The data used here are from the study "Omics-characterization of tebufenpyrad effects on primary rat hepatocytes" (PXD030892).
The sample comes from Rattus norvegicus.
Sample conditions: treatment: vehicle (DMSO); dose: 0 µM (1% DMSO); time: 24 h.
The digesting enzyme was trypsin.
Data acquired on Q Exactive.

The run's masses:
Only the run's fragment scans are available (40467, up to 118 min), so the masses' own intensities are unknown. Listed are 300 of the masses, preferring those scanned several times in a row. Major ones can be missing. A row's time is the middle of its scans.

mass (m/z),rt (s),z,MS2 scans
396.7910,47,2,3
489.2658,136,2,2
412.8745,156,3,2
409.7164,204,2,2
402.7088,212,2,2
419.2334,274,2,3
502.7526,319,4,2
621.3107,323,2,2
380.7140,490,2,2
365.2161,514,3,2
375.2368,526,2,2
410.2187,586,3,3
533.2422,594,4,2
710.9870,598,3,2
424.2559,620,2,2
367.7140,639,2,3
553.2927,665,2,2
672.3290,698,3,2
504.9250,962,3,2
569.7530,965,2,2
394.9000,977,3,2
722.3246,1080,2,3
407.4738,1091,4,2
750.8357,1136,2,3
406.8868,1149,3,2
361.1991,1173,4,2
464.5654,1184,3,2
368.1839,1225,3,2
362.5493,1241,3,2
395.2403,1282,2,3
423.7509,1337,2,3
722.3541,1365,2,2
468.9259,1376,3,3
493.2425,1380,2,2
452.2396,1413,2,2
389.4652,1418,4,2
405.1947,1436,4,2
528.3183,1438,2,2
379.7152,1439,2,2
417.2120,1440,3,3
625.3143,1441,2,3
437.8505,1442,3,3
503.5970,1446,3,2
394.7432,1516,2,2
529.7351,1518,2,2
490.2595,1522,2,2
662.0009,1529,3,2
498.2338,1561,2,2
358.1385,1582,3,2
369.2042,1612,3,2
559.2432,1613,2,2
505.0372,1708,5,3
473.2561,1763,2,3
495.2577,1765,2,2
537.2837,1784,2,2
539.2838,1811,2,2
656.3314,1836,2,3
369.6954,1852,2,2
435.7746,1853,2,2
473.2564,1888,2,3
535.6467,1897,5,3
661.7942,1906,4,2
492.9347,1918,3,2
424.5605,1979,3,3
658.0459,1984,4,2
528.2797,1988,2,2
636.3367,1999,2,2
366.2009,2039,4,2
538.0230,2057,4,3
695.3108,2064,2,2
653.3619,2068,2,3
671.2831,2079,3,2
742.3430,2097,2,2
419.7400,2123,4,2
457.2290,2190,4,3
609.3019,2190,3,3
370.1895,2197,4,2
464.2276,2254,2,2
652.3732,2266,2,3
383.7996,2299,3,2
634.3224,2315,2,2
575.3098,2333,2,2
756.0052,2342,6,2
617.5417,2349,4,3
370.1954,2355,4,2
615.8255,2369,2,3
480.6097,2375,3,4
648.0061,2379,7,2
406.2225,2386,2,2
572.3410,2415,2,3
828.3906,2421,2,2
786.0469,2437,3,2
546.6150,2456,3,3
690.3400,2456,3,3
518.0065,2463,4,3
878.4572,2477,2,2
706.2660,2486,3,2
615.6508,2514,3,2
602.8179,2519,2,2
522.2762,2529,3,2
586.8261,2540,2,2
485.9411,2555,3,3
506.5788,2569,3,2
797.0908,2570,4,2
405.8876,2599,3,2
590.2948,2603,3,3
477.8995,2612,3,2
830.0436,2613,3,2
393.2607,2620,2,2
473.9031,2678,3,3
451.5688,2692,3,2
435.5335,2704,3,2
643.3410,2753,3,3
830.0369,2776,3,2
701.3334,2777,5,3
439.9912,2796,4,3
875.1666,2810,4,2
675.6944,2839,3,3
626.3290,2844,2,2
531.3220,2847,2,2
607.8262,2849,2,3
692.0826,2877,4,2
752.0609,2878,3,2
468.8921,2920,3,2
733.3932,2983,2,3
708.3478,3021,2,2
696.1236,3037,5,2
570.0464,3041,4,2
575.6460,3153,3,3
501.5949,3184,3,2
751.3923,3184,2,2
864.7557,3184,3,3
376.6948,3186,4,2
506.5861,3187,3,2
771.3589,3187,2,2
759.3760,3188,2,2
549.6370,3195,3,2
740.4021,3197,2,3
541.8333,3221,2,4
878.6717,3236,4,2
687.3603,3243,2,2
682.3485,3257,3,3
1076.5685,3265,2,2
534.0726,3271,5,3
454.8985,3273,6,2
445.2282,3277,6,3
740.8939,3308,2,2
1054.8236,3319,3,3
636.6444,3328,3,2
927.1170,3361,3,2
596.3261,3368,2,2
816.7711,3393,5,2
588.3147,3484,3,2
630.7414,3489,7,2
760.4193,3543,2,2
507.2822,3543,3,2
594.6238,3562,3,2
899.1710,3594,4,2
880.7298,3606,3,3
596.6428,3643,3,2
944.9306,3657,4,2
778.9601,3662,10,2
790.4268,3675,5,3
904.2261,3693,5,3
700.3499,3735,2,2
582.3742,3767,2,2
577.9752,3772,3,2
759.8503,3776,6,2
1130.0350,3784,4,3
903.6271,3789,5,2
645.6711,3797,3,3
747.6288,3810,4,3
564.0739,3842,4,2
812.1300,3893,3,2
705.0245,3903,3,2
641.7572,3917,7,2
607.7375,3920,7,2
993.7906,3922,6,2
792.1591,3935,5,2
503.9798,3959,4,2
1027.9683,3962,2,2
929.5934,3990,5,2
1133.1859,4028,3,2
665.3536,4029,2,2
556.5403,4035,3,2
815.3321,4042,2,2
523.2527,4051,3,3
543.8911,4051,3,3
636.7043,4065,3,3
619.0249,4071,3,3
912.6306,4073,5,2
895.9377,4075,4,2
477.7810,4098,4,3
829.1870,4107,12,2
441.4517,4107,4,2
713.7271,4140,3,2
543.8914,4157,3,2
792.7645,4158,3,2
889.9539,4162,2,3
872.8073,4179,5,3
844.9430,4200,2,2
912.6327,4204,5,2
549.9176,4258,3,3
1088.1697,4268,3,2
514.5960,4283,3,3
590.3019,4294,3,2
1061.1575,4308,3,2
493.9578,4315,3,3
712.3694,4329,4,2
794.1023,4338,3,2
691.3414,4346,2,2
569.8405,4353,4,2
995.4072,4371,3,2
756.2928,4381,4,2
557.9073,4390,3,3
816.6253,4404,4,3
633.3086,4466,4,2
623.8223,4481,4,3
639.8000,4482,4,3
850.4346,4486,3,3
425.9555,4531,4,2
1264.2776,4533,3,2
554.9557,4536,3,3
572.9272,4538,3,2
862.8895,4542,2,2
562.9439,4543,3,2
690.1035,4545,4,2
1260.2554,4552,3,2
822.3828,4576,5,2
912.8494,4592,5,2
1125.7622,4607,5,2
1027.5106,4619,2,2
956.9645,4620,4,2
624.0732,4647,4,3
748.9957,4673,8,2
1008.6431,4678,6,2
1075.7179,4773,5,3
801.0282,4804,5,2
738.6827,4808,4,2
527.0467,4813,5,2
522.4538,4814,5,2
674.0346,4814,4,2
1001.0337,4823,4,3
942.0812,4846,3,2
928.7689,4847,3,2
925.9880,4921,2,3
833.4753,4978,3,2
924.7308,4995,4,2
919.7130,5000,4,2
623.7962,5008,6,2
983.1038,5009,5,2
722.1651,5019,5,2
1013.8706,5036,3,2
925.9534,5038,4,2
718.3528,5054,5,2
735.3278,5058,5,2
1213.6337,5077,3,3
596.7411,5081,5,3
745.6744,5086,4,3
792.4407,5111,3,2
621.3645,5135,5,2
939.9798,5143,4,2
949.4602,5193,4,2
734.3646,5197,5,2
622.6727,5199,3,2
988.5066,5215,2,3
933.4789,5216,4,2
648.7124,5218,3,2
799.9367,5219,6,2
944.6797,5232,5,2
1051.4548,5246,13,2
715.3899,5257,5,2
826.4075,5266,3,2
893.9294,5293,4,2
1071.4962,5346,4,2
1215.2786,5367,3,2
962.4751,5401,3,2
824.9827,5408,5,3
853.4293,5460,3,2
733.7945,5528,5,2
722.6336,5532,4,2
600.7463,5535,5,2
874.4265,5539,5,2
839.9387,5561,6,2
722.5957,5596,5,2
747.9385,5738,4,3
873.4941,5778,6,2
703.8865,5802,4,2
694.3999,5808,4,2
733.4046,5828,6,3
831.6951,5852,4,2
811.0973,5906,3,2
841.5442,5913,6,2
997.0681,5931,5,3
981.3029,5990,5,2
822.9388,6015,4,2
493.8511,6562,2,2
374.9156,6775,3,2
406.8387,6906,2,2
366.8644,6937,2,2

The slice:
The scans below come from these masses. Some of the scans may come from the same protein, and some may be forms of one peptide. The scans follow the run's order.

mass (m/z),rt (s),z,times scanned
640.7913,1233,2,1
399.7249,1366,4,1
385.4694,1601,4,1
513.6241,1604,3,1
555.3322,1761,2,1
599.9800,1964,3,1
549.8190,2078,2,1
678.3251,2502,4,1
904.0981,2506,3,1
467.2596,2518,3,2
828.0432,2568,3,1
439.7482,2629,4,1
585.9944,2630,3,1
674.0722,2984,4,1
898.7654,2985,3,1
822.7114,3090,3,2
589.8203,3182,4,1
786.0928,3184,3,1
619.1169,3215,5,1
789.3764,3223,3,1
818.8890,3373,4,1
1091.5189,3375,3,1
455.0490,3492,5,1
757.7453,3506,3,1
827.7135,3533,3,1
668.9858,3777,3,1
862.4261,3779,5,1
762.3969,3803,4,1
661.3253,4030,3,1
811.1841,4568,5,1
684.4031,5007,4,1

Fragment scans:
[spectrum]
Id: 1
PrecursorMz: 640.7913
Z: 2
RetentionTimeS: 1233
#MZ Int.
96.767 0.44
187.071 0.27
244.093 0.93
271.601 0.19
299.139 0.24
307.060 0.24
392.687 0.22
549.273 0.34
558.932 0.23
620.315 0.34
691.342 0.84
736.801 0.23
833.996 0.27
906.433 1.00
ID: GEGMSQAATIC[Carbamidomethyl]R (near certain)
What each peak is: 187.07 = b2; 244.09 = b3; 549.27 = y4; 620.32 = y5; 691.34 = y6; 906.43 = y8

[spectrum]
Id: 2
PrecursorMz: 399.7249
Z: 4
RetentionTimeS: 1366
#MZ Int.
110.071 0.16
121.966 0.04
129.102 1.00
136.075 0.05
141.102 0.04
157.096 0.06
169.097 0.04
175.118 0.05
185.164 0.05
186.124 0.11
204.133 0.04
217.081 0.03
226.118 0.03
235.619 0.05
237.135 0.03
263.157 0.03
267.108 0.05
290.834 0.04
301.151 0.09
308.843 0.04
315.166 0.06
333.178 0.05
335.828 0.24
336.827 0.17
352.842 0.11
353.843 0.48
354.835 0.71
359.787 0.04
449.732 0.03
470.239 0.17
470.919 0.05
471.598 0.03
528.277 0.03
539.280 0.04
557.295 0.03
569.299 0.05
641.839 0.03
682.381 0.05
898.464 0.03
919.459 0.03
ID: GKDIKGVSEIVHEGK (near certain)
What each peak is: 110.07 = H immonium; 129.10 = y1-18; 169.10 = b2-17; 186.12 = b2; 204.13 = y2; 235.62 = y4^2; 263.16 = b5-17^2; 301.15 = b3; 315.17 = y3-18; 333.18 = y3; 449.73 = y8^2; 470.24 = y4; 470.92 = y13^3; 569.30 = y5; 682.38 = y6; 898.46 = y8

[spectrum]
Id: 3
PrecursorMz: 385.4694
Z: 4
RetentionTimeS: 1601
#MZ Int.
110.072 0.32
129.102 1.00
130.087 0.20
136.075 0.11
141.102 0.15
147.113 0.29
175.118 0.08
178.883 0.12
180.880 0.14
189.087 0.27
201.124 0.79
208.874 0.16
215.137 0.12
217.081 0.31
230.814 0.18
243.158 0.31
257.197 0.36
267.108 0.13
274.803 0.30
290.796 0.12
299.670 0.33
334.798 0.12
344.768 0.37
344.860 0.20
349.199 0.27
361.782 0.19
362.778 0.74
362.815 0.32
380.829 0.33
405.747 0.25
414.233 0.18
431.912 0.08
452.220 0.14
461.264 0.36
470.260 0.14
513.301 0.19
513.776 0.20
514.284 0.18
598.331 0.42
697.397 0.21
ID: DIKGVSEIVHEGKK (near certain)
What each peak is: 110.07 = H immonium; 129.10 = y1-18; 130.09 = y1-17; 147.11 = y1; 201.12 = a2; 257.20 = y2-18; 299.67 = y5^2; 349.20 = y6^2; 405.75 = y7^2; 414.23 = b4; 452.22 = int(HEGK); 461.26 = y4; 470.26 = y8^2; 513.30 = b5; 513.78 = y9^2; 598.33 = y5; 697.40 = y6

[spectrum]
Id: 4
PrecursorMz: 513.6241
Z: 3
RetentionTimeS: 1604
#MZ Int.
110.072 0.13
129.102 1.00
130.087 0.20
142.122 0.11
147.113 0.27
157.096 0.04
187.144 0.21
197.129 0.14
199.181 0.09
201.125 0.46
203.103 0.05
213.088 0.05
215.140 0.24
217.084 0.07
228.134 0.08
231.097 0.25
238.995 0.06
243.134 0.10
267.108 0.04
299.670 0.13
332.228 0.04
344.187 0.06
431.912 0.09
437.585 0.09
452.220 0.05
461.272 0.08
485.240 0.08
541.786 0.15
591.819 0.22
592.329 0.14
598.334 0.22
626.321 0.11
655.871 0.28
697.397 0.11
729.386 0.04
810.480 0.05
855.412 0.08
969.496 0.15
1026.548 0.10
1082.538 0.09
Same neutral mass as scan 3, at another charge and at about the same time. The peaks in common include scan 3's y1, y4, y5, y5^2 and y6.
ID: DIKGVSEIVHEGKK (near certain)
What each peak is: 110.07 = H immonium; 129.10 = y1-18; 130.09 = y1-17; 147.11 = y1; 201.13 = a2; 299.67 = y5^2; 332.23 = y3; 437.59 = y12^3; 452.22 = int(HEGK); 461.27 = y4; 591.82 = y11^2; 598.33 = y5; 655.87 = y12^2; 697.40 = y6; 729.39 = b7; 810.48 = y7; 1026.55 = y9

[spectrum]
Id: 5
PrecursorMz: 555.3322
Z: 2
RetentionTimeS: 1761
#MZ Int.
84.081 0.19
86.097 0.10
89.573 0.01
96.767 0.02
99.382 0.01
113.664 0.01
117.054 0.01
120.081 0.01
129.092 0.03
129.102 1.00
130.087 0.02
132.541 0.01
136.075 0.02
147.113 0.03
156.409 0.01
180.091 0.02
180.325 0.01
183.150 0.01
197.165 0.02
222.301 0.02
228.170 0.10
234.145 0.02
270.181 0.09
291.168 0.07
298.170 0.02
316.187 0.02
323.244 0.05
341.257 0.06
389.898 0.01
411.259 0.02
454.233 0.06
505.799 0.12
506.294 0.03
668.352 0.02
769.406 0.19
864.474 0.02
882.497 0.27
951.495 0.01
ID: VKLTITYGSK (near certain)
What each peak is: 84.08 = K-17 immonium; 86.10 = L/I immonium; 129.10 = y1-18; 130.09 = y1-17; 136.08 = Y immonium; 147.11 = y1; 228.17 = b2; 234.15 = y2; 291.17 = y3; 316.19 = int(TIT); 323.24 = b3-18; 341.26 = b3; 454.23 = y4; 505.80 = y9^2; 668.35 = y6; 769.41 = y7; 864.47 = y8-18; 882.50 = y8

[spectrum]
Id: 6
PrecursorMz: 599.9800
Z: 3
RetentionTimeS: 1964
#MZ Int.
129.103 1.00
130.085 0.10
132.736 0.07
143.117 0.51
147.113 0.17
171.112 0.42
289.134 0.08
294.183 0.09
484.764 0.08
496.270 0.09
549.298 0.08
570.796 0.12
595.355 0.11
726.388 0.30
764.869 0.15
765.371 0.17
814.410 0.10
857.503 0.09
ID: AVVKMEGDNKMVTTFK (near certain)
What each peak is: 129.10 = y1-18; 130.09 = y1-17; 143.12 = a2; 147.11 = y1; 171.11 = b2; 294.18 = y2; 484.76 = y8^2; 496.27 = y4; 570.80 = y10^2; 595.36 = y5; 726.39 = y6; 764.87 = y13^2; 765.37 = y13^2 isotope; 814.41 = y14^2

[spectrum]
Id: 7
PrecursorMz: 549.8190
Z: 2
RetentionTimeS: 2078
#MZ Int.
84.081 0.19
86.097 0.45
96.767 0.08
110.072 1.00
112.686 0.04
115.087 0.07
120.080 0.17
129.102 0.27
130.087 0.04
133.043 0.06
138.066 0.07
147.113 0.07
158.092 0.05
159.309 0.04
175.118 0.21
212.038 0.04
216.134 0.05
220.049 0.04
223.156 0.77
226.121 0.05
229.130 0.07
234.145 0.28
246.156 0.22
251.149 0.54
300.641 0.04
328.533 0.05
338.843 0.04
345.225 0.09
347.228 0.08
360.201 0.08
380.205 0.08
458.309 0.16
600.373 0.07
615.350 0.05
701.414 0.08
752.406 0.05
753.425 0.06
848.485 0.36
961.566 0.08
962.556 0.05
ID: HLFTGPVLSK (near certain)
What each peak is: 84.08 = K-17 immonium; 86.10 = L/I immonium; 110.07 = H immonium; 120.08 = F immonium; 129.10 = y1-18; 130.09 = y1-17; 147.11 = y1; 216.13 = y2-18; 223.16 = a2; 234.15 = y2; 251.15 = b2; 347.23 = y3; 380.21 = b3-18; 600.37 = y6; 701.41 = y7; 752.41 = b7; 848.49 = y8; 961.57 = y9

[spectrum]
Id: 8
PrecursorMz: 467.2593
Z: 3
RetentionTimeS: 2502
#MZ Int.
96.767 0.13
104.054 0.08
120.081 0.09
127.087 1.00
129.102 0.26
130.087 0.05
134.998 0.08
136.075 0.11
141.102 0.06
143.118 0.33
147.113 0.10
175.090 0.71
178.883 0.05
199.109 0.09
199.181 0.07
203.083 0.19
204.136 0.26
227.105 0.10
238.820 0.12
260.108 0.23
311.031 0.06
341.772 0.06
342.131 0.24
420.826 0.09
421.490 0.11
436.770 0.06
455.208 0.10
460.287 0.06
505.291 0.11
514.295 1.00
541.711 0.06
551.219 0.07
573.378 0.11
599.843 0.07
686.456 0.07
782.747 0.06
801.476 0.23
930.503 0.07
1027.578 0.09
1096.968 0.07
ID: AMGLPEDLIQKGK (near certain)
What each peak is: 104.05 = M immonium; 129.10 = y1-18; 130.09 = y1-17; 147.11 = y1; 175.09 = a2; 199.11 = int(PE-28); 203.08 = b2; 204.14 = y2; 227.11 = int(PE); 260.11 = b3; 342.13 = int(PED); 460.29 = y4; 505.29 = y9-18^2; 514.30 = y9^2; 573.38 = y5; 686.46 = y6; 801.48 = y7; 1027.58 = y9

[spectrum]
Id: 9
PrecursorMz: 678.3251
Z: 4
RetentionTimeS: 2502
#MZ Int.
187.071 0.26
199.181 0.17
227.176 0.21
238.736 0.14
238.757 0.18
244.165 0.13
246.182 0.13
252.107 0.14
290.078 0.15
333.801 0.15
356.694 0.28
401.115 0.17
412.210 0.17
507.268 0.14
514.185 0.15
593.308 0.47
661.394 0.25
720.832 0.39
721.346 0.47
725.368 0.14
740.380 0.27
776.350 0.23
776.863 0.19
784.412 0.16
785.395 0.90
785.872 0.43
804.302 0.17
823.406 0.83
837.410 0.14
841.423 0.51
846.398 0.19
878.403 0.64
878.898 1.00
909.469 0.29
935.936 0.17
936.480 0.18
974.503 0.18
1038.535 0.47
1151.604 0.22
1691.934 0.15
ID: VIHNEFTLGEEC[Carbamidomethyl]ELETM[Oxidation]TGEKVK via the M+1 peak (very likely)
What each peak is: 246.18 = y2; 412.21 = b7-18^2; 593.31 = b5; 661.39 = y6; 720.83 = y12^2; 740.38 = b6; 776.35 = y13-18^2; 776.86 = y13-17^2; 823.41 = b7-18; 841.42 = b7; 846.40 = y15-64^2; 878.40 = y15^2; 878.90 = y15^2 isotope; 909.47 = y8; 936.48 = b8-18; 1038.54 = y9; 1151.60 = y10

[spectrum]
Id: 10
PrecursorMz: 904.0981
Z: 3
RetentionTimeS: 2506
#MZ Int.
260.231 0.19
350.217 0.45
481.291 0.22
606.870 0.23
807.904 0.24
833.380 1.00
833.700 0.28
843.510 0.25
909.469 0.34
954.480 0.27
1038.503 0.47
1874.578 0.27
ID: VIHNEFTLGEEC[Carbamidomethyl]ELETM[Oxidation]TGEKVK via the M+1 peak (toss-up)
What each peak is: 350.22 = b3; 909.47 = y8; 1038.50 = y9

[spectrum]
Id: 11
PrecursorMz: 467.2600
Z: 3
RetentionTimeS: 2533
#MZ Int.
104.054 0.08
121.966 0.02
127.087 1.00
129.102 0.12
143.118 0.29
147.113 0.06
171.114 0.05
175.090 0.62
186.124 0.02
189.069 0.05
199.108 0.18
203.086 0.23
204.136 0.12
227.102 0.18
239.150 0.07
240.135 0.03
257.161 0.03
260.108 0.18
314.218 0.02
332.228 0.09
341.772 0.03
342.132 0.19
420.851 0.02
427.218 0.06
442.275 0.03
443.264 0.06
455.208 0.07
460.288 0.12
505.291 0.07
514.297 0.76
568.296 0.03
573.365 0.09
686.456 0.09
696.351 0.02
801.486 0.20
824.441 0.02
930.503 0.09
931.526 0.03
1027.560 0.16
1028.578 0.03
Same precursor as scan 8. Recurring here: scan 8's y1, y2, y4, y5, y6, y7, y9 and y9^2.
ID: AMGLPEDLIQKGK (near certain)
What each peak is: 104.05 = M immonium; 129.10 = y1-18; 143.12 = int(GL-28); 147.11 = y1; 171.11 = int(GL); 175.09 = a2; 186.12 = y2-18; 189.07 = int(MG); 199.11 = int(PE-28); 203.09 = b2; 204.14 = y2; 227.10 = int(PE); 257.16 = int(QK); 260.11 = b3; 314.22 = y3-18; 332.23 = y3; 342.13 = int(PED); 442.28 = y4-18; 443.26 = y4-17; 460.29 = y4; 505.29 = y9-18^2; 514.30 = y9^2; 568.30 = int(PEDLI); 573.37 = y5; 686.46 = y6; 801.49 = y7; 1027.56 = y9

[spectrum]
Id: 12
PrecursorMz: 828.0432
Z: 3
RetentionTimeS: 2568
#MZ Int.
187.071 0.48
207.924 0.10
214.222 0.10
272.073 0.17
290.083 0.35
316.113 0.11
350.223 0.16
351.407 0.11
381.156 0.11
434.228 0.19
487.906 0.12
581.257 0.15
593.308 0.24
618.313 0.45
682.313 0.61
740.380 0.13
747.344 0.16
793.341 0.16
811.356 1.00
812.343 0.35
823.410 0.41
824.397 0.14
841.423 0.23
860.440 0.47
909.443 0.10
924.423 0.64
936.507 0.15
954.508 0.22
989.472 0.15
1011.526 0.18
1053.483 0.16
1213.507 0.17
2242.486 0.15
ID: VIHNEFTLGEEC[Carbamidomethyl]ELETM[Oxidation]TGEK (near certain)
What each peak is: 187.07 = int(GE); 272.07 = int(EC[Carbamidomethyl]-18); 290.08 = int(EC[Carbamidomethyl]); 350.22 = b3; 381.16 = int(HNE); 434.23 = y4; 581.26 = y5; 593.31 = b5; 618.31 = y6-64; 682.31 = y6; 740.38 = b6; 793.34 = y7-18; 811.36 = y7; 812.34 = y14-18^2; 823.41 = b7-18; 824.40 = b7-17; 841.42 = b7; 860.44 = y8-64; 924.42 = y8; 936.51 = b8-18; 954.51 = b8; 1011.53 = b9; 1053.48 = y9; 1213.51 = y10

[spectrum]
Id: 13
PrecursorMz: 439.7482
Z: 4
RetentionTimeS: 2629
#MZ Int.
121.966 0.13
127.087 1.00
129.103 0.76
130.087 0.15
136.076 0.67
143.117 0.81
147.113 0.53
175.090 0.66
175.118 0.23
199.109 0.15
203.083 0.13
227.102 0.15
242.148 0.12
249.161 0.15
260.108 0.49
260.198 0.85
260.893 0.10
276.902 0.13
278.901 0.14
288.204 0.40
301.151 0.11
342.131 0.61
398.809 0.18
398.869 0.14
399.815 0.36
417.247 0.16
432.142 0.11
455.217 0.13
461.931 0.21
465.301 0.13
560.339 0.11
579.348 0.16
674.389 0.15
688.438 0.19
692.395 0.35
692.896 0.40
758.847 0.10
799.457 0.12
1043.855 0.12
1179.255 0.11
Compared with scan 11, the neutral mass is about 356.21 Da heavier. The peaks in common include scan 11's b2, b3 and y1. Shifted by that mass, divided by the ion's charge: that scan's y2 to 560.34 (y5 here), y3 to 688.44 (y6 here), y9^2 to 692.40 (y12^2 here).
ID: AMGLPEDLIQKGKDIK (near certain)
What each peak is: 129.10 = y1-18; 130.09 = y1-17; 147.11 = y1; 175.09 = a2; 203.08 = b2; 260.11 = b3; 260.20 = y2; 301.15 = int(GKD); 342.13 = int(PED); 455.22 = int(LPED); 461.93 = y12^3; 465.30 = y8^2; 560.34 = y5; 579.35 = y10^2; 688.44 = y6; 692.40 = y12^2; 692.90 = y12^2 isotope; 799.46 = y7-17

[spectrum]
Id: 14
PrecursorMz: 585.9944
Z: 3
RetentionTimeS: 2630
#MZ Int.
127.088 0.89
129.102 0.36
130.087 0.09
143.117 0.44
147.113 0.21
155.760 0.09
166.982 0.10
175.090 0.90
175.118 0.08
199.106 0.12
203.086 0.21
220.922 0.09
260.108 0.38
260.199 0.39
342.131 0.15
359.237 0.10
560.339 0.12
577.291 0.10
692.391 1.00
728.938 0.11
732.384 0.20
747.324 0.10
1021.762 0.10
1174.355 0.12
Same neutral mass as scan 13, in a different charge state and at about the same time. Recurring here: scan 13's b2, b3, y1, y2, y5 and y12^2.
ID: AMGLPEDLIQKGKDIK (very likely)
What each peak is: 129.10 = y1-18; 130.09 = y1-17; 147.11 = y1; 175.09 = a2; 203.09 = b2; 260.11 = b3; 260.20 = y2; 342.13 = int(PED); 560.34 = y5; 692.39 = y12^2

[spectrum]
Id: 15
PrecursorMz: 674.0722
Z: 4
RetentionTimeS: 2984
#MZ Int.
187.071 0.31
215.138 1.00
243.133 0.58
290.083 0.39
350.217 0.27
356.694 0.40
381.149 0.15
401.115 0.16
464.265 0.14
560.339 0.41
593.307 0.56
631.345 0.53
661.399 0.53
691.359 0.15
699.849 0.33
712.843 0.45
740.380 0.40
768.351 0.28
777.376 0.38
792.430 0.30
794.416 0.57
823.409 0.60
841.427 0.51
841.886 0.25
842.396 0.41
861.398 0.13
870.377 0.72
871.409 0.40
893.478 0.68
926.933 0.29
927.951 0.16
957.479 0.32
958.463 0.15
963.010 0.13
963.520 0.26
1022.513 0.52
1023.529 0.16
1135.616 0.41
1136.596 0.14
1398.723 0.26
Compared with scan 12, this peptide measures about 211.15 Da heavier. Recurring here: that scan's b3, b5, b6 and b7. Shifted by that mass: that scan's y6 to 893.48 (y8 here), y7 to 1022.51 (y9 here).
ID: VIHNEFTLGEEC[Carbamidomethyl]ELETMTGEKVK (very likely)
What each peak is: 187.07 = int(GE); 215.14 = int(TL); 243.13 = int(EL); 290.08 = int(EC[Carbamidomethyl]); 350.22 = b3; 464.27 = b4; 560.34 = y5; 593.31 = b5; 661.40 = y6; 712.84 = y12^2; 740.38 = b6; 768.35 = y13-18^2; 777.38 = y13^2; 792.43 = y7; 823.41 = b7-18; 841.43 = b7; 841.89 = y14^2; 861.40 = y15-18^2; 893.48 = y8; 926.93 = y16^2; 1022.51 = y9; 1135.62 = y10

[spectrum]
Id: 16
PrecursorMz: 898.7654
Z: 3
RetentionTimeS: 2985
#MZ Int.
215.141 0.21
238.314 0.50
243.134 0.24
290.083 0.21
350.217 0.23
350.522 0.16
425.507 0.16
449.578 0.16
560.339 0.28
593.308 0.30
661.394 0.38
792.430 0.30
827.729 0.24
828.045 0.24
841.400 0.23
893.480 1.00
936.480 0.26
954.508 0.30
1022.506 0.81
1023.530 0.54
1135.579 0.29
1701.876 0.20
ID: VIHNEFTLGEEC[Carbamidomethyl]ELETMTGEKVK via the M+1 peak (very likely)
What each peak is: 215.14 = int(TL); 243.13 = int(EL); 290.08 = int(EC[Carbamidomethyl]); 350.22 = b3; 560.34 = y5; 593.31 = b5; 661.39 = y6; 792.43 = y7; 893.48 = y8; 936.48 = b8-18; 954.51 = b8; 1022.51 = y9

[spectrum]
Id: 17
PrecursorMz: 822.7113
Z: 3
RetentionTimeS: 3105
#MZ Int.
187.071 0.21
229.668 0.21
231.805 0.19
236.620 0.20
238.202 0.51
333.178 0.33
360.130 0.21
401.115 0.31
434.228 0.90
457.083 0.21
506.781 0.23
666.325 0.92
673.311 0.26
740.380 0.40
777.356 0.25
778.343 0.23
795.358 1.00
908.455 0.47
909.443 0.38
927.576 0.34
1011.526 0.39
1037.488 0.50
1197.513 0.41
Compared with scan 12, this peptide measures about 16.00 Da lighter. Shared peaks include that scan's b6, b9 and y4. Moved by the same mass: scan 12's y6 to 666.33, y7 to 795.36, y9 to 1037.49, y10 to 1197.51.
ID: VIHNEFTLGEEC[Carbamidomethyl]ELETMTGEK (very likely)
What each peak is: 187.07 = int(GE); 333.18 = y3; 434.23 = y4; 666.33 = y6; 740.38 = b6; 777.36 = y7-18; 778.34 = y7-17; 795.36 = y7; 908.46 = y8; 1011.53 = b9; 1037.49 = y9; 1197.51 = y10

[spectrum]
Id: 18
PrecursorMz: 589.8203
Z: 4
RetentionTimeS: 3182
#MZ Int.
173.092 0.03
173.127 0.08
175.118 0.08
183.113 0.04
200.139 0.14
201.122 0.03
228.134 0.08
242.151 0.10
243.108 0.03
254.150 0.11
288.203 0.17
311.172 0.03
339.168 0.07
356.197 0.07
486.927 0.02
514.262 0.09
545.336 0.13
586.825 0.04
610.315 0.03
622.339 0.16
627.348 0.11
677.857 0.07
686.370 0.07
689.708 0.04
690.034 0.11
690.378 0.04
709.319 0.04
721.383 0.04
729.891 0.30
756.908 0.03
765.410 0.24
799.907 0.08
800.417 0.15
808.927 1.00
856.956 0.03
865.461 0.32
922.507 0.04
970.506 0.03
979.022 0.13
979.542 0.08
ID: ASLQNLLSASQAQLRDDKELR (near certain)
What each peak is: 173.13 = int(SL-28); 175.12 = y1; 183.11 = int(SL-18); 200.14 = int(NL-28); 201.12 = int(SL); 228.13 = int(NL); 242.15 = int(LQ); 243.11 = int(QN); 254.15 = b3-18; 288.20 = y2; 311.17 = y7^3; 486.93 = y12^3; 514.26 = b5; 545.34 = y4; 586.83 = y9^2; 610.32 = b6-17; 622.34 = y10^2; 627.35 = b6; 677.86 = y11-17^2; 686.37 = y11^2; 721.38 = y12-17^2; 729.89 = y12^2; 765.41 = y13^2; 799.91 = y14-18^2; 800.42 = y14-17^2; 808.93 = y14^2; 856.96 = y15-17^2; 865.46 = y15^2; 970.51 = b18^2; 979.02 = y17^2

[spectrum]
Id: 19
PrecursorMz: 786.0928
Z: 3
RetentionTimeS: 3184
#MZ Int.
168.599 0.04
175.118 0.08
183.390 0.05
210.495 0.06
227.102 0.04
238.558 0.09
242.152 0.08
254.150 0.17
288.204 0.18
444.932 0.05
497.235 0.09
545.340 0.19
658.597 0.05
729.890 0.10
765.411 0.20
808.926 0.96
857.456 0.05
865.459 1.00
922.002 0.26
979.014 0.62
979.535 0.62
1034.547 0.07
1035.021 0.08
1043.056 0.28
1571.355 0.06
Same neutral mass as scan 18, at another charge and at about the same time. Shared peaks include scan 18's y1, y2, y4, y12^2, y13^2, y14^2, y15^2 and y17^2.
ID: ASLQNLLSASQAQLRDDKELR (near certain)
What each peak is: 175.12 = y1; 242.15 = int(LQ); 254.15 = b3-18; 288.20 = y2; 497.24 = b5-17; 545.34 = y4; 729.89 = y12^2; 765.41 = y13^2; 808.93 = y14^2; 865.46 = y15^2; 922.00 = y16^2; 979.01 = y17^2; 1034.55 = y18-17^2; 1035.02 = b19^2; 1043.06 = y18^2

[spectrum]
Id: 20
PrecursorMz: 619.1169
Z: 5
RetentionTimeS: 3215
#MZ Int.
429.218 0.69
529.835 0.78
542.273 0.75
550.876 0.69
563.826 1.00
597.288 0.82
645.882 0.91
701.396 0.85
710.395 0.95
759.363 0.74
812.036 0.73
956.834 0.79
ID: VIHNEFTLGEEC[Carbamidomethyl]ELETMTGEKVKAVVK via the M+1 peak (toss-up)
What each peak is: 529.84 = y10^2; 645.88 = y12^2; 701.40 = y13-18^2; 710.40 = y13^2

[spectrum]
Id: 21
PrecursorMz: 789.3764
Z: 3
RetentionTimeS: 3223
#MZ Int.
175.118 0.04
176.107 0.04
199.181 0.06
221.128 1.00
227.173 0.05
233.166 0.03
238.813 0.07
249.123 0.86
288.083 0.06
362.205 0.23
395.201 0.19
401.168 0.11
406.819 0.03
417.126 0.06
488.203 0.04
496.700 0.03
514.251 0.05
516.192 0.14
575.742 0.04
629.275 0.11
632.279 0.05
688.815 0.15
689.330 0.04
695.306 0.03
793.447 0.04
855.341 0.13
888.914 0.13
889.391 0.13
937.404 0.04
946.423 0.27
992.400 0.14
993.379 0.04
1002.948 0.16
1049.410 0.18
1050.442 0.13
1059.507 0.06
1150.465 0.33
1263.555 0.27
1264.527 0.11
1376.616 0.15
ID: TFLLDGDEVIITGHC[Carbamidomethyl]QGDGYR (near certain)
What each peak is: 175.12 = y1; 199.18 = int(LL-28); 221.13 = a2; 227.17 = int(LL); 249.12 = b2; 288.08 = int(DGD); 362.21 = b3; 395.20 = y3; 401.17 = int(LDGD); 417.13 = int(DGDE); 496.70 = y8^2; 575.74 = y10^2; 632.28 = y11^2; 688.82 = y12^2; 695.31 = y6; 855.34 = y7; 888.91 = y16^2; 937.40 = y17-18^2; 946.42 = y17^2; 992.40 = y8; 1002.95 = y18^2; 1049.41 = y9; 1059.51 = y19^2; 1150.47 = y10; 1263.56 = y11; 1376.62 = y12

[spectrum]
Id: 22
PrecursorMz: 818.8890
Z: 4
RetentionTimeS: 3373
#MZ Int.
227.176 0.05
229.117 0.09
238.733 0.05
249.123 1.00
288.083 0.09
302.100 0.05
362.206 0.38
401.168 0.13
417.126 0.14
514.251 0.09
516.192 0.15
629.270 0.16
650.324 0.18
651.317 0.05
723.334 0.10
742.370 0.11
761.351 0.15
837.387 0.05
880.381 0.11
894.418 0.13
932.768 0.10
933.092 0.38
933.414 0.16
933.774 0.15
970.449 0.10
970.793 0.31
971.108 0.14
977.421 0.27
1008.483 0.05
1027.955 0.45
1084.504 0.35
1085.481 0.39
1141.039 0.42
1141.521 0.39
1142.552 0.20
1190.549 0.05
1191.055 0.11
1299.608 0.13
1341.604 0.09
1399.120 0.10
ID: TFLLDGDEVIITGHC[Carbamidomethyl]QGDGYRVGFGQC[Carbamidomethyl]AGK via the M+2 peak (very likely)
What each peak is: 227.18 = int(LL); 229.12 = int(LD); 249.12 = b2; 288.08 = int(DGD); 302.10 = int(GDE); 362.21 = b3; 401.17 = int(LDGD); 417.13 = int(DGDE); 650.32 = y12^2; 723.33 = y20^3; 880.38 = y16^2; 894.42 = y25^3; 932.77 = y26^3; 970.45 = y27^3; 977.42 = y18^2; 1027.96 = y19^2; 1084.50 = y20^2; 1141.04 = y21^2; 1190.55 = y22^2; 1191.06 = y22^2 isotope; 1299.61 = y12

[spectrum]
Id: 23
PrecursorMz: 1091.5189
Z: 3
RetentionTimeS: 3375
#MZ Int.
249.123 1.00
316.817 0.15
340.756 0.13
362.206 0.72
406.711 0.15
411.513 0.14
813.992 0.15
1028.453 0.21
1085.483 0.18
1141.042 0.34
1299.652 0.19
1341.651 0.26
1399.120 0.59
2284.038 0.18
ID: TFLLDGDEVIITGHC[Carbamidomethyl]QGDGYRVGFGQC[Carbamidomethyl]AGK via the M+2 peak (toss-up)
What each peak is: 249.12 = b2; 362.21 = b3; 1141.04 = y21^2; 1299.65 = y12

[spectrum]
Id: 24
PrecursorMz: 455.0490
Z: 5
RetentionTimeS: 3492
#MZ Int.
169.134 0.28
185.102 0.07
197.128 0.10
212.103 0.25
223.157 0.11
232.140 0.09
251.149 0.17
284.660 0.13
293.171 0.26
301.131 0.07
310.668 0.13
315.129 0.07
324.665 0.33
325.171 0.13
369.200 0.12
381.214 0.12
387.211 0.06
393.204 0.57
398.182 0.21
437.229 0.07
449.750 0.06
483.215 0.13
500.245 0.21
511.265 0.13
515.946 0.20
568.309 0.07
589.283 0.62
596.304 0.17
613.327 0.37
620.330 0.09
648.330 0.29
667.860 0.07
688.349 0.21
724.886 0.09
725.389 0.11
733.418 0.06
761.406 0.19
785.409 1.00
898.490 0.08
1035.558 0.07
ID: GKENALLPNWLHLPVGYHGR (near certain)
What each peak is: 169.13 = int(PV-28); 185.10 = y3^2; 197.13 = int(PV); 212.10 = int(PN); 223.16 = int(LH-28); 232.14 = y2; 251.15 = int(LH); 301.13 = int(NW); 315.13 = int(ENA); 369.20 = y3; 393.20 = y7^2; 398.18 = int(PNW); 437.23 = int(WLH); 449.75 = y8^2; 483.22 = b5-17; 500.25 = b5; 511.27 = int(LPNW); 515.95 = y13^3; 589.28 = y5; 596.30 = b6-17; 613.33 = b6; 648.33 = int(PNWLH); 667.86 = y11^2; 688.35 = y6; 724.89 = y12^2; 725.39 = y12^2 isotope; 761.41 = int(PNWLHL); 785.41 = y7; 898.49 = y8; 1035.56 = y9

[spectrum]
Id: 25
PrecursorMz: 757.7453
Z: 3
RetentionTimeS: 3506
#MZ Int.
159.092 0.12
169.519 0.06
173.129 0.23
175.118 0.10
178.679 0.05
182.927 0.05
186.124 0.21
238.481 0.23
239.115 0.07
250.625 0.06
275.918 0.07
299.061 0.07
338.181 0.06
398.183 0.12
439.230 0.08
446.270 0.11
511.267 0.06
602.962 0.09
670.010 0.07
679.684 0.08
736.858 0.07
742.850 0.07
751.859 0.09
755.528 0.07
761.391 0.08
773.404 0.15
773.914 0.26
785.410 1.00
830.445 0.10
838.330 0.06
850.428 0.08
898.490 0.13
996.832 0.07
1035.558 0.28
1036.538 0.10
Same neutral mass as scan 24, at another charge and at about the same time. Shared peaks include scan 24's y7, y8 and y9.
ID: GKENALLPNWLHLPVGYHGR (very likely)
What each peak is: 159.09 = W immonium; 175.12 = y1; 186.12 = b2; 250.63 = b5^2; 398.18 = int(PNW); 511.27 = int(LPNW); 773.40 = y13^2; 785.41 = y7; 898.49 = y8; 1035.56 = y9

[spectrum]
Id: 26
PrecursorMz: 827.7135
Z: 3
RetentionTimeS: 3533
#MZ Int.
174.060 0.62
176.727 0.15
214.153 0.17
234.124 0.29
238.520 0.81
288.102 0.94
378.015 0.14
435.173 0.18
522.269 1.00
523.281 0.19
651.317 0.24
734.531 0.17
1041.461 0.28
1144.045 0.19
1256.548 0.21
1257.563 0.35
ID: [Acetyl]-MNFSGKYQVQSQENFEPFMK (very likely)
What each peak is: 174.06 = b1; 288.10 = b2; 435.17 = b3; 522.27 = y4; 651.32 = y5; 1041.46 = y8; 1256.55 = y10

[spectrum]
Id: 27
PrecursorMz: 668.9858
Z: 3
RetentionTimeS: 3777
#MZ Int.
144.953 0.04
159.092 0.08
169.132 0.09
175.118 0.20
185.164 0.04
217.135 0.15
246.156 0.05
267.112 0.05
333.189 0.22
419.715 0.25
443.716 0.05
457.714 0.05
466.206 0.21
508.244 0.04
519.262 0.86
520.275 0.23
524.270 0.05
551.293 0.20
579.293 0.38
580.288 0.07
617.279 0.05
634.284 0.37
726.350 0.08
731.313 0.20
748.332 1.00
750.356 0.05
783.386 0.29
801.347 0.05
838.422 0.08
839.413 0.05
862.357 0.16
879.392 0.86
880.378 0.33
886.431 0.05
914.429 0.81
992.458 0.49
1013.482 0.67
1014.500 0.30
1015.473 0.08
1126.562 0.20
ID: AQEHIFGMVLMNDWSAR (near certain)
What each peak is: 159.09 = W immonium; 175.12 = y1; 246.16 = y2; 333.19 = y3; 457.71 = b8^2; 466.21 = b4; 519.26 = y4; 551.29 = a5; 579.29 = b5; 617.28 = y5-17; 634.28 = y5; 726.35 = b6; 731.31 = y6-17; 748.33 = y6; 783.39 = b7; 862.36 = y7-17; 879.39 = y7; 914.43 = b8; 992.46 = y8; 1013.48 = b9; 1126.56 = b10

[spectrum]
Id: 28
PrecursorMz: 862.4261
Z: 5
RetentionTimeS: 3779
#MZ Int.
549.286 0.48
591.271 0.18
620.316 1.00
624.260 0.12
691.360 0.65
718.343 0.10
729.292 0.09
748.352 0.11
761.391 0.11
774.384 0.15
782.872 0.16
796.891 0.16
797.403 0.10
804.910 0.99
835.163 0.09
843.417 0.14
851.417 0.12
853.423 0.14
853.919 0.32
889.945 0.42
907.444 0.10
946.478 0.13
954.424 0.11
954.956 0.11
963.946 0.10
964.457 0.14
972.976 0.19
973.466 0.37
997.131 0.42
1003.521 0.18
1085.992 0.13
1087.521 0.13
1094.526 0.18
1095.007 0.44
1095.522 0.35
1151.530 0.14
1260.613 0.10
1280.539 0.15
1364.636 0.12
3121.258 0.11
ID: QDPKPLPYLC[Carbamidomethyl]HSQ[Deamidated]PYTFDINLSVALKGEGMSQAATIC[Carbamidomethyl]R via the M+1 peak (toss-up); or Q[Deamidated]DPKPLPYLC[Carbamidomethyl]HSQPYTFDINLSVALKGEGMSQAATIC[Carbamidomethyl]R via the M+1 peak (toss-up); or QDPKPLPYLC[Carbamidomethyl]HSQPYTFDINLSVALKGEGMSQAATIC[Carbamidomethyl]R via the M+2 peak (long shot)
A deamidated peptide is hard to tell from a heavier isotope of the unmodified one.
What each peak is for the first candidate: 549.29 = y4; 620.32 = y5; 691.36 = y6; 761.39 = y14^2; 774.38 = b13-18^2; 796.89 = y15^2; 889.95 = y17^2; 946.48 = y18^2; 954.96 = b16-18^2; 963.95 = b16^2; 1003.52 = y19^2; 1085.99 = b18-18^2; 1094.53 = y10; 1095.01 = b18^2; 1095.52 = y10 isotope; 1151.53 = b19^2

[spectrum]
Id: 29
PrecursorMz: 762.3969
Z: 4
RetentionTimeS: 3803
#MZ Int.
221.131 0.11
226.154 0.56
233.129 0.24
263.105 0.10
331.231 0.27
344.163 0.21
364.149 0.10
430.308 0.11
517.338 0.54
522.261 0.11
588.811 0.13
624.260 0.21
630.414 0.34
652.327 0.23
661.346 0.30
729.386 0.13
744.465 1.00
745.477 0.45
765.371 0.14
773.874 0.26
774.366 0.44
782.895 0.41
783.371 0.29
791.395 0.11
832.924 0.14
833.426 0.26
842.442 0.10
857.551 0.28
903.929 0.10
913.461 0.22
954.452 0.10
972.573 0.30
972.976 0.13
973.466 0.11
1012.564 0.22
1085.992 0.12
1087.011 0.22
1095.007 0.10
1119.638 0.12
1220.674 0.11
ID: QDPKPLPYLC[Carbamidomethyl]HSQPYTFDINLSVALK via the M+2 peak (very likely)
What each peak is: 226.15 = int(PK); 263.11 = int(FD); 331.23 = y3; 364.15 = int(TFD); 430.31 = y4; 517.34 = y5; 522.26 = b13^3; 630.41 = y6; 744.47 = y7; 773.87 = b13-18^2; 774.37 = b13-17^2; 782.90 = b13^2; 857.55 = y8; 903.93 = b15-18^2; 954.45 = b16-18^2; 972.57 = y9; 1085.99 = b18-17^2; 1119.64 = y10; 1220.67 = y11

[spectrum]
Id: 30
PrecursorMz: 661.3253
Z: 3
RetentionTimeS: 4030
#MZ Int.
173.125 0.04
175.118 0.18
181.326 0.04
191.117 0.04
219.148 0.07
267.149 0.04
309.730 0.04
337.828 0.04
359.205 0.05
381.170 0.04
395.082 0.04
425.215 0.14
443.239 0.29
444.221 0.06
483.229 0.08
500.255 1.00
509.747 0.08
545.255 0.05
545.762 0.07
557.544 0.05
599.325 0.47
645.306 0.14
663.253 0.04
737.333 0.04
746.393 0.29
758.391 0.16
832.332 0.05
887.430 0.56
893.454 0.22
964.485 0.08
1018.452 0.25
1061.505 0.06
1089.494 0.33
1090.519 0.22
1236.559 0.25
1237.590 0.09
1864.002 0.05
ID: RLDMELEMAFFVGPGNR (near certain)
What each peak is: 175.12 = y1; 443.24 = y4; 444.22 = b7^2; 483.23 = y5-17; 500.26 = y5; 509.75 = b8^2; 545.26 = b9^2; 599.33 = y6; 645.31 = b5; 746.39 = y7; 758.39 = b6; 887.43 = b7; 893.45 = y8; 964.49 = y9; 1018.45 = b8; 1061.51 = a9; 1089.49 = b9; 1236.56 = b10

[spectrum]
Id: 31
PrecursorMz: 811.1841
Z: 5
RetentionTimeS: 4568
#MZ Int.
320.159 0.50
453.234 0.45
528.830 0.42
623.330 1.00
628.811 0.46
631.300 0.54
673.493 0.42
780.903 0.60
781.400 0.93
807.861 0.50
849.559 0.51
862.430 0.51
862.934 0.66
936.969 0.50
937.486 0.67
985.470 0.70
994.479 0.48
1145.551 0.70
ID: AFTSQ[Deamidated]ASATMHLPATIGDYTDFYSSLQHATNVGIMFR via the M+1 peak (long shot); or AFTSQASATMHLPATIGDYTDFYSSLQHATNVGIMFR via the M+2 peak (long shot); or AFTSQASATMHLPATIGDYTDFYSSLQ[Deamidated]HATNVGIMFR via the M+1 peak (long shot)
A deamidated peptide is hard to tell from a heavier isotope of the unmodified one.
What each peak is for the first candidate: 320.16 = b3; 623.33 = y5; 628.81 = y11-17^2; 780.90 = y14^2; 781.40 = y14^2 isotope; 862.43 = y15^2; 862.93 = y15^2 isotope; 937.49 = y8

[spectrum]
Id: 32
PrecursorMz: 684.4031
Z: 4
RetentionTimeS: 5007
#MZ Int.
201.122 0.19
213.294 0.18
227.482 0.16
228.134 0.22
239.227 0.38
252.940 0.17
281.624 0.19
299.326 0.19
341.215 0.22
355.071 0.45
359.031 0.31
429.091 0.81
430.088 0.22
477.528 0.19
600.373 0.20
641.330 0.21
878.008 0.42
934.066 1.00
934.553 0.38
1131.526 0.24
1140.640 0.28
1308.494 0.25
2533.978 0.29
ID: IGVAIGDQILDLSVIKHLFTGPVLSK via the M+1 peak (toss-up)
What each peak is: 228.13 = int(GVA); 341.22 = b4; 600.37 = y6; 878.01 = b17-18^2; 934.07 = y17^2; 934.55 = b18-18^2; 1140.64 = y21^2

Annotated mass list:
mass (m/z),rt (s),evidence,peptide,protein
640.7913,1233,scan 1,GEGMSQAATIC[Carbamidomethyl]R,Fah
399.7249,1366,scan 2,GKDIKGVSEIVHEGK,Fabp1
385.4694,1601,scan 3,DIKGVSEIVHEGKK,Fabp1
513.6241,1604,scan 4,DIKGVSEIVHEGKK,Fabp1
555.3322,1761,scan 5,VKLTITYGSK,Fabp1
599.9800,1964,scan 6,AVVKMEGDNKMVTTFK,Fabp1
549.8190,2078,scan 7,HLFTGPVLSK,Fah
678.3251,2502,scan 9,VIHNEFTLGEEC[Carbamidomethyl]ELETM[Oxidation]TGEKVK via the M+1 peak,Fabp1
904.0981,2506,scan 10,VIHNEFTLGEEC[Carbamidomethyl]ELETM[Oxidation]TGEKVK via the M+1 peak (uncertain),"Fabp1, if the peptide is right"
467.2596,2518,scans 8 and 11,AMGLPEDLIQKGK,Fabp1
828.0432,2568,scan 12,VIHNEFTLGEEC[Carbamidomethyl]ELETM[Oxidation]TGEK,Fabp1
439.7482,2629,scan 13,AMGLPEDLIQKGKDIK,Fabp1
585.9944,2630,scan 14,AMGLPEDLIQKGKDIK,Fabp1
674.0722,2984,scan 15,VIHNEFTLGEEC[Carbamidomethyl]ELETMTGEKVK,Fabp1
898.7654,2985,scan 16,VIHNEFTLGEEC[Carbamidomethyl]ELETMTGEKVK via the M+1 peak,Fabp1
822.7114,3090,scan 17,VIHNEFTLGEEC[Carbamidomethyl]ELETMTGEK,Fabp1
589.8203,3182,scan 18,ASLQNLLSASQAQLRDDKELR,Fah
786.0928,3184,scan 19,ASLQNLLSASQAQLRDDKELR,Fah
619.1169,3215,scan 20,VIHNEFTLGEEC[Carbamidomethyl]ELETMTGEKVKAVVK via the M+1 peak (uncertain),"Fabp1, if the peptide is right"
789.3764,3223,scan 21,TFLLDGDEVIITGHC[Carbamidomethyl]QGDGYR,Fah
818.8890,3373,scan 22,TFLLDGDEVIITGHC[Carbamidomethyl]QGDGYRVGFGQC[Carbamidomethyl]AGK via the M+2 peak,Fah
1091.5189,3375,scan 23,TFLLDGDEVIITGHC[Carbamidomethyl]QGDGYRVGFGQC[Carbamidomethyl]AGK via the M+2 peak (uncertain),"Fah, if the peptide is right"
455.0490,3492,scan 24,GKENALLPNWLHLPVGYHGR,Fah
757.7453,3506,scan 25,GKENALLPNWLHLPVGYHGR,Fah
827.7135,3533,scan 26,[Acetyl]-MNFSGKYQVQSQENFEPFMK,Fabp1
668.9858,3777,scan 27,AQEHIFGMVLMNDWSAR,Fah
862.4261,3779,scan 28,QDPKPLPYLC[Carbamidomethyl]HSQ[Deamidated]PYTFDINLSVALKGEGMSQAATIC[Carbamidomethyl]R via the M+1 peak (uncertain),Fah
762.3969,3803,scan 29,QDPKPLPYLC[Carbamidomethyl]HSQPYTFDINLSVALK via the M+2 peak,Fah
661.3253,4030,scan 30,RLDMELEMAFFVGPGNR,Fah
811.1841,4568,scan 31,AFTSQ[Deamidated]ASATMHLPATIGDYTDFYSSLQHATNVGIMFR via the M+1 peak (only a guess),"Fah, if the peptide is right"
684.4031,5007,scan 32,IGVAIGDQILDLSVIKHLFTGPVLSK via the M+1 peak (uncertain),"Fah, if the peptide is right"

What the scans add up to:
- Scans 1, 7, 18, 19, 21, 22, 24, 25, 27, 28, 29 and 30: 10 peptides of Fumarylacetoacetase (Fah, P25093). These scans cover residues 48-57, 83-103, 143-162, 195-211, 221-237, 279-316 and 382-411 of its 419 residues. Scans 23, 31 and 32 may belong here too.
- Scans 2, 3, 4, 5, 6, 8, 9, 11, 12, 13, 14, 15, 16, 17 and 26: 9 peptides of Fatty acid-binding protein, liver (Fabp1, P02692). These scans cover residues 1-96 of its 127 residues. Scans 10 and 20 may belong here too.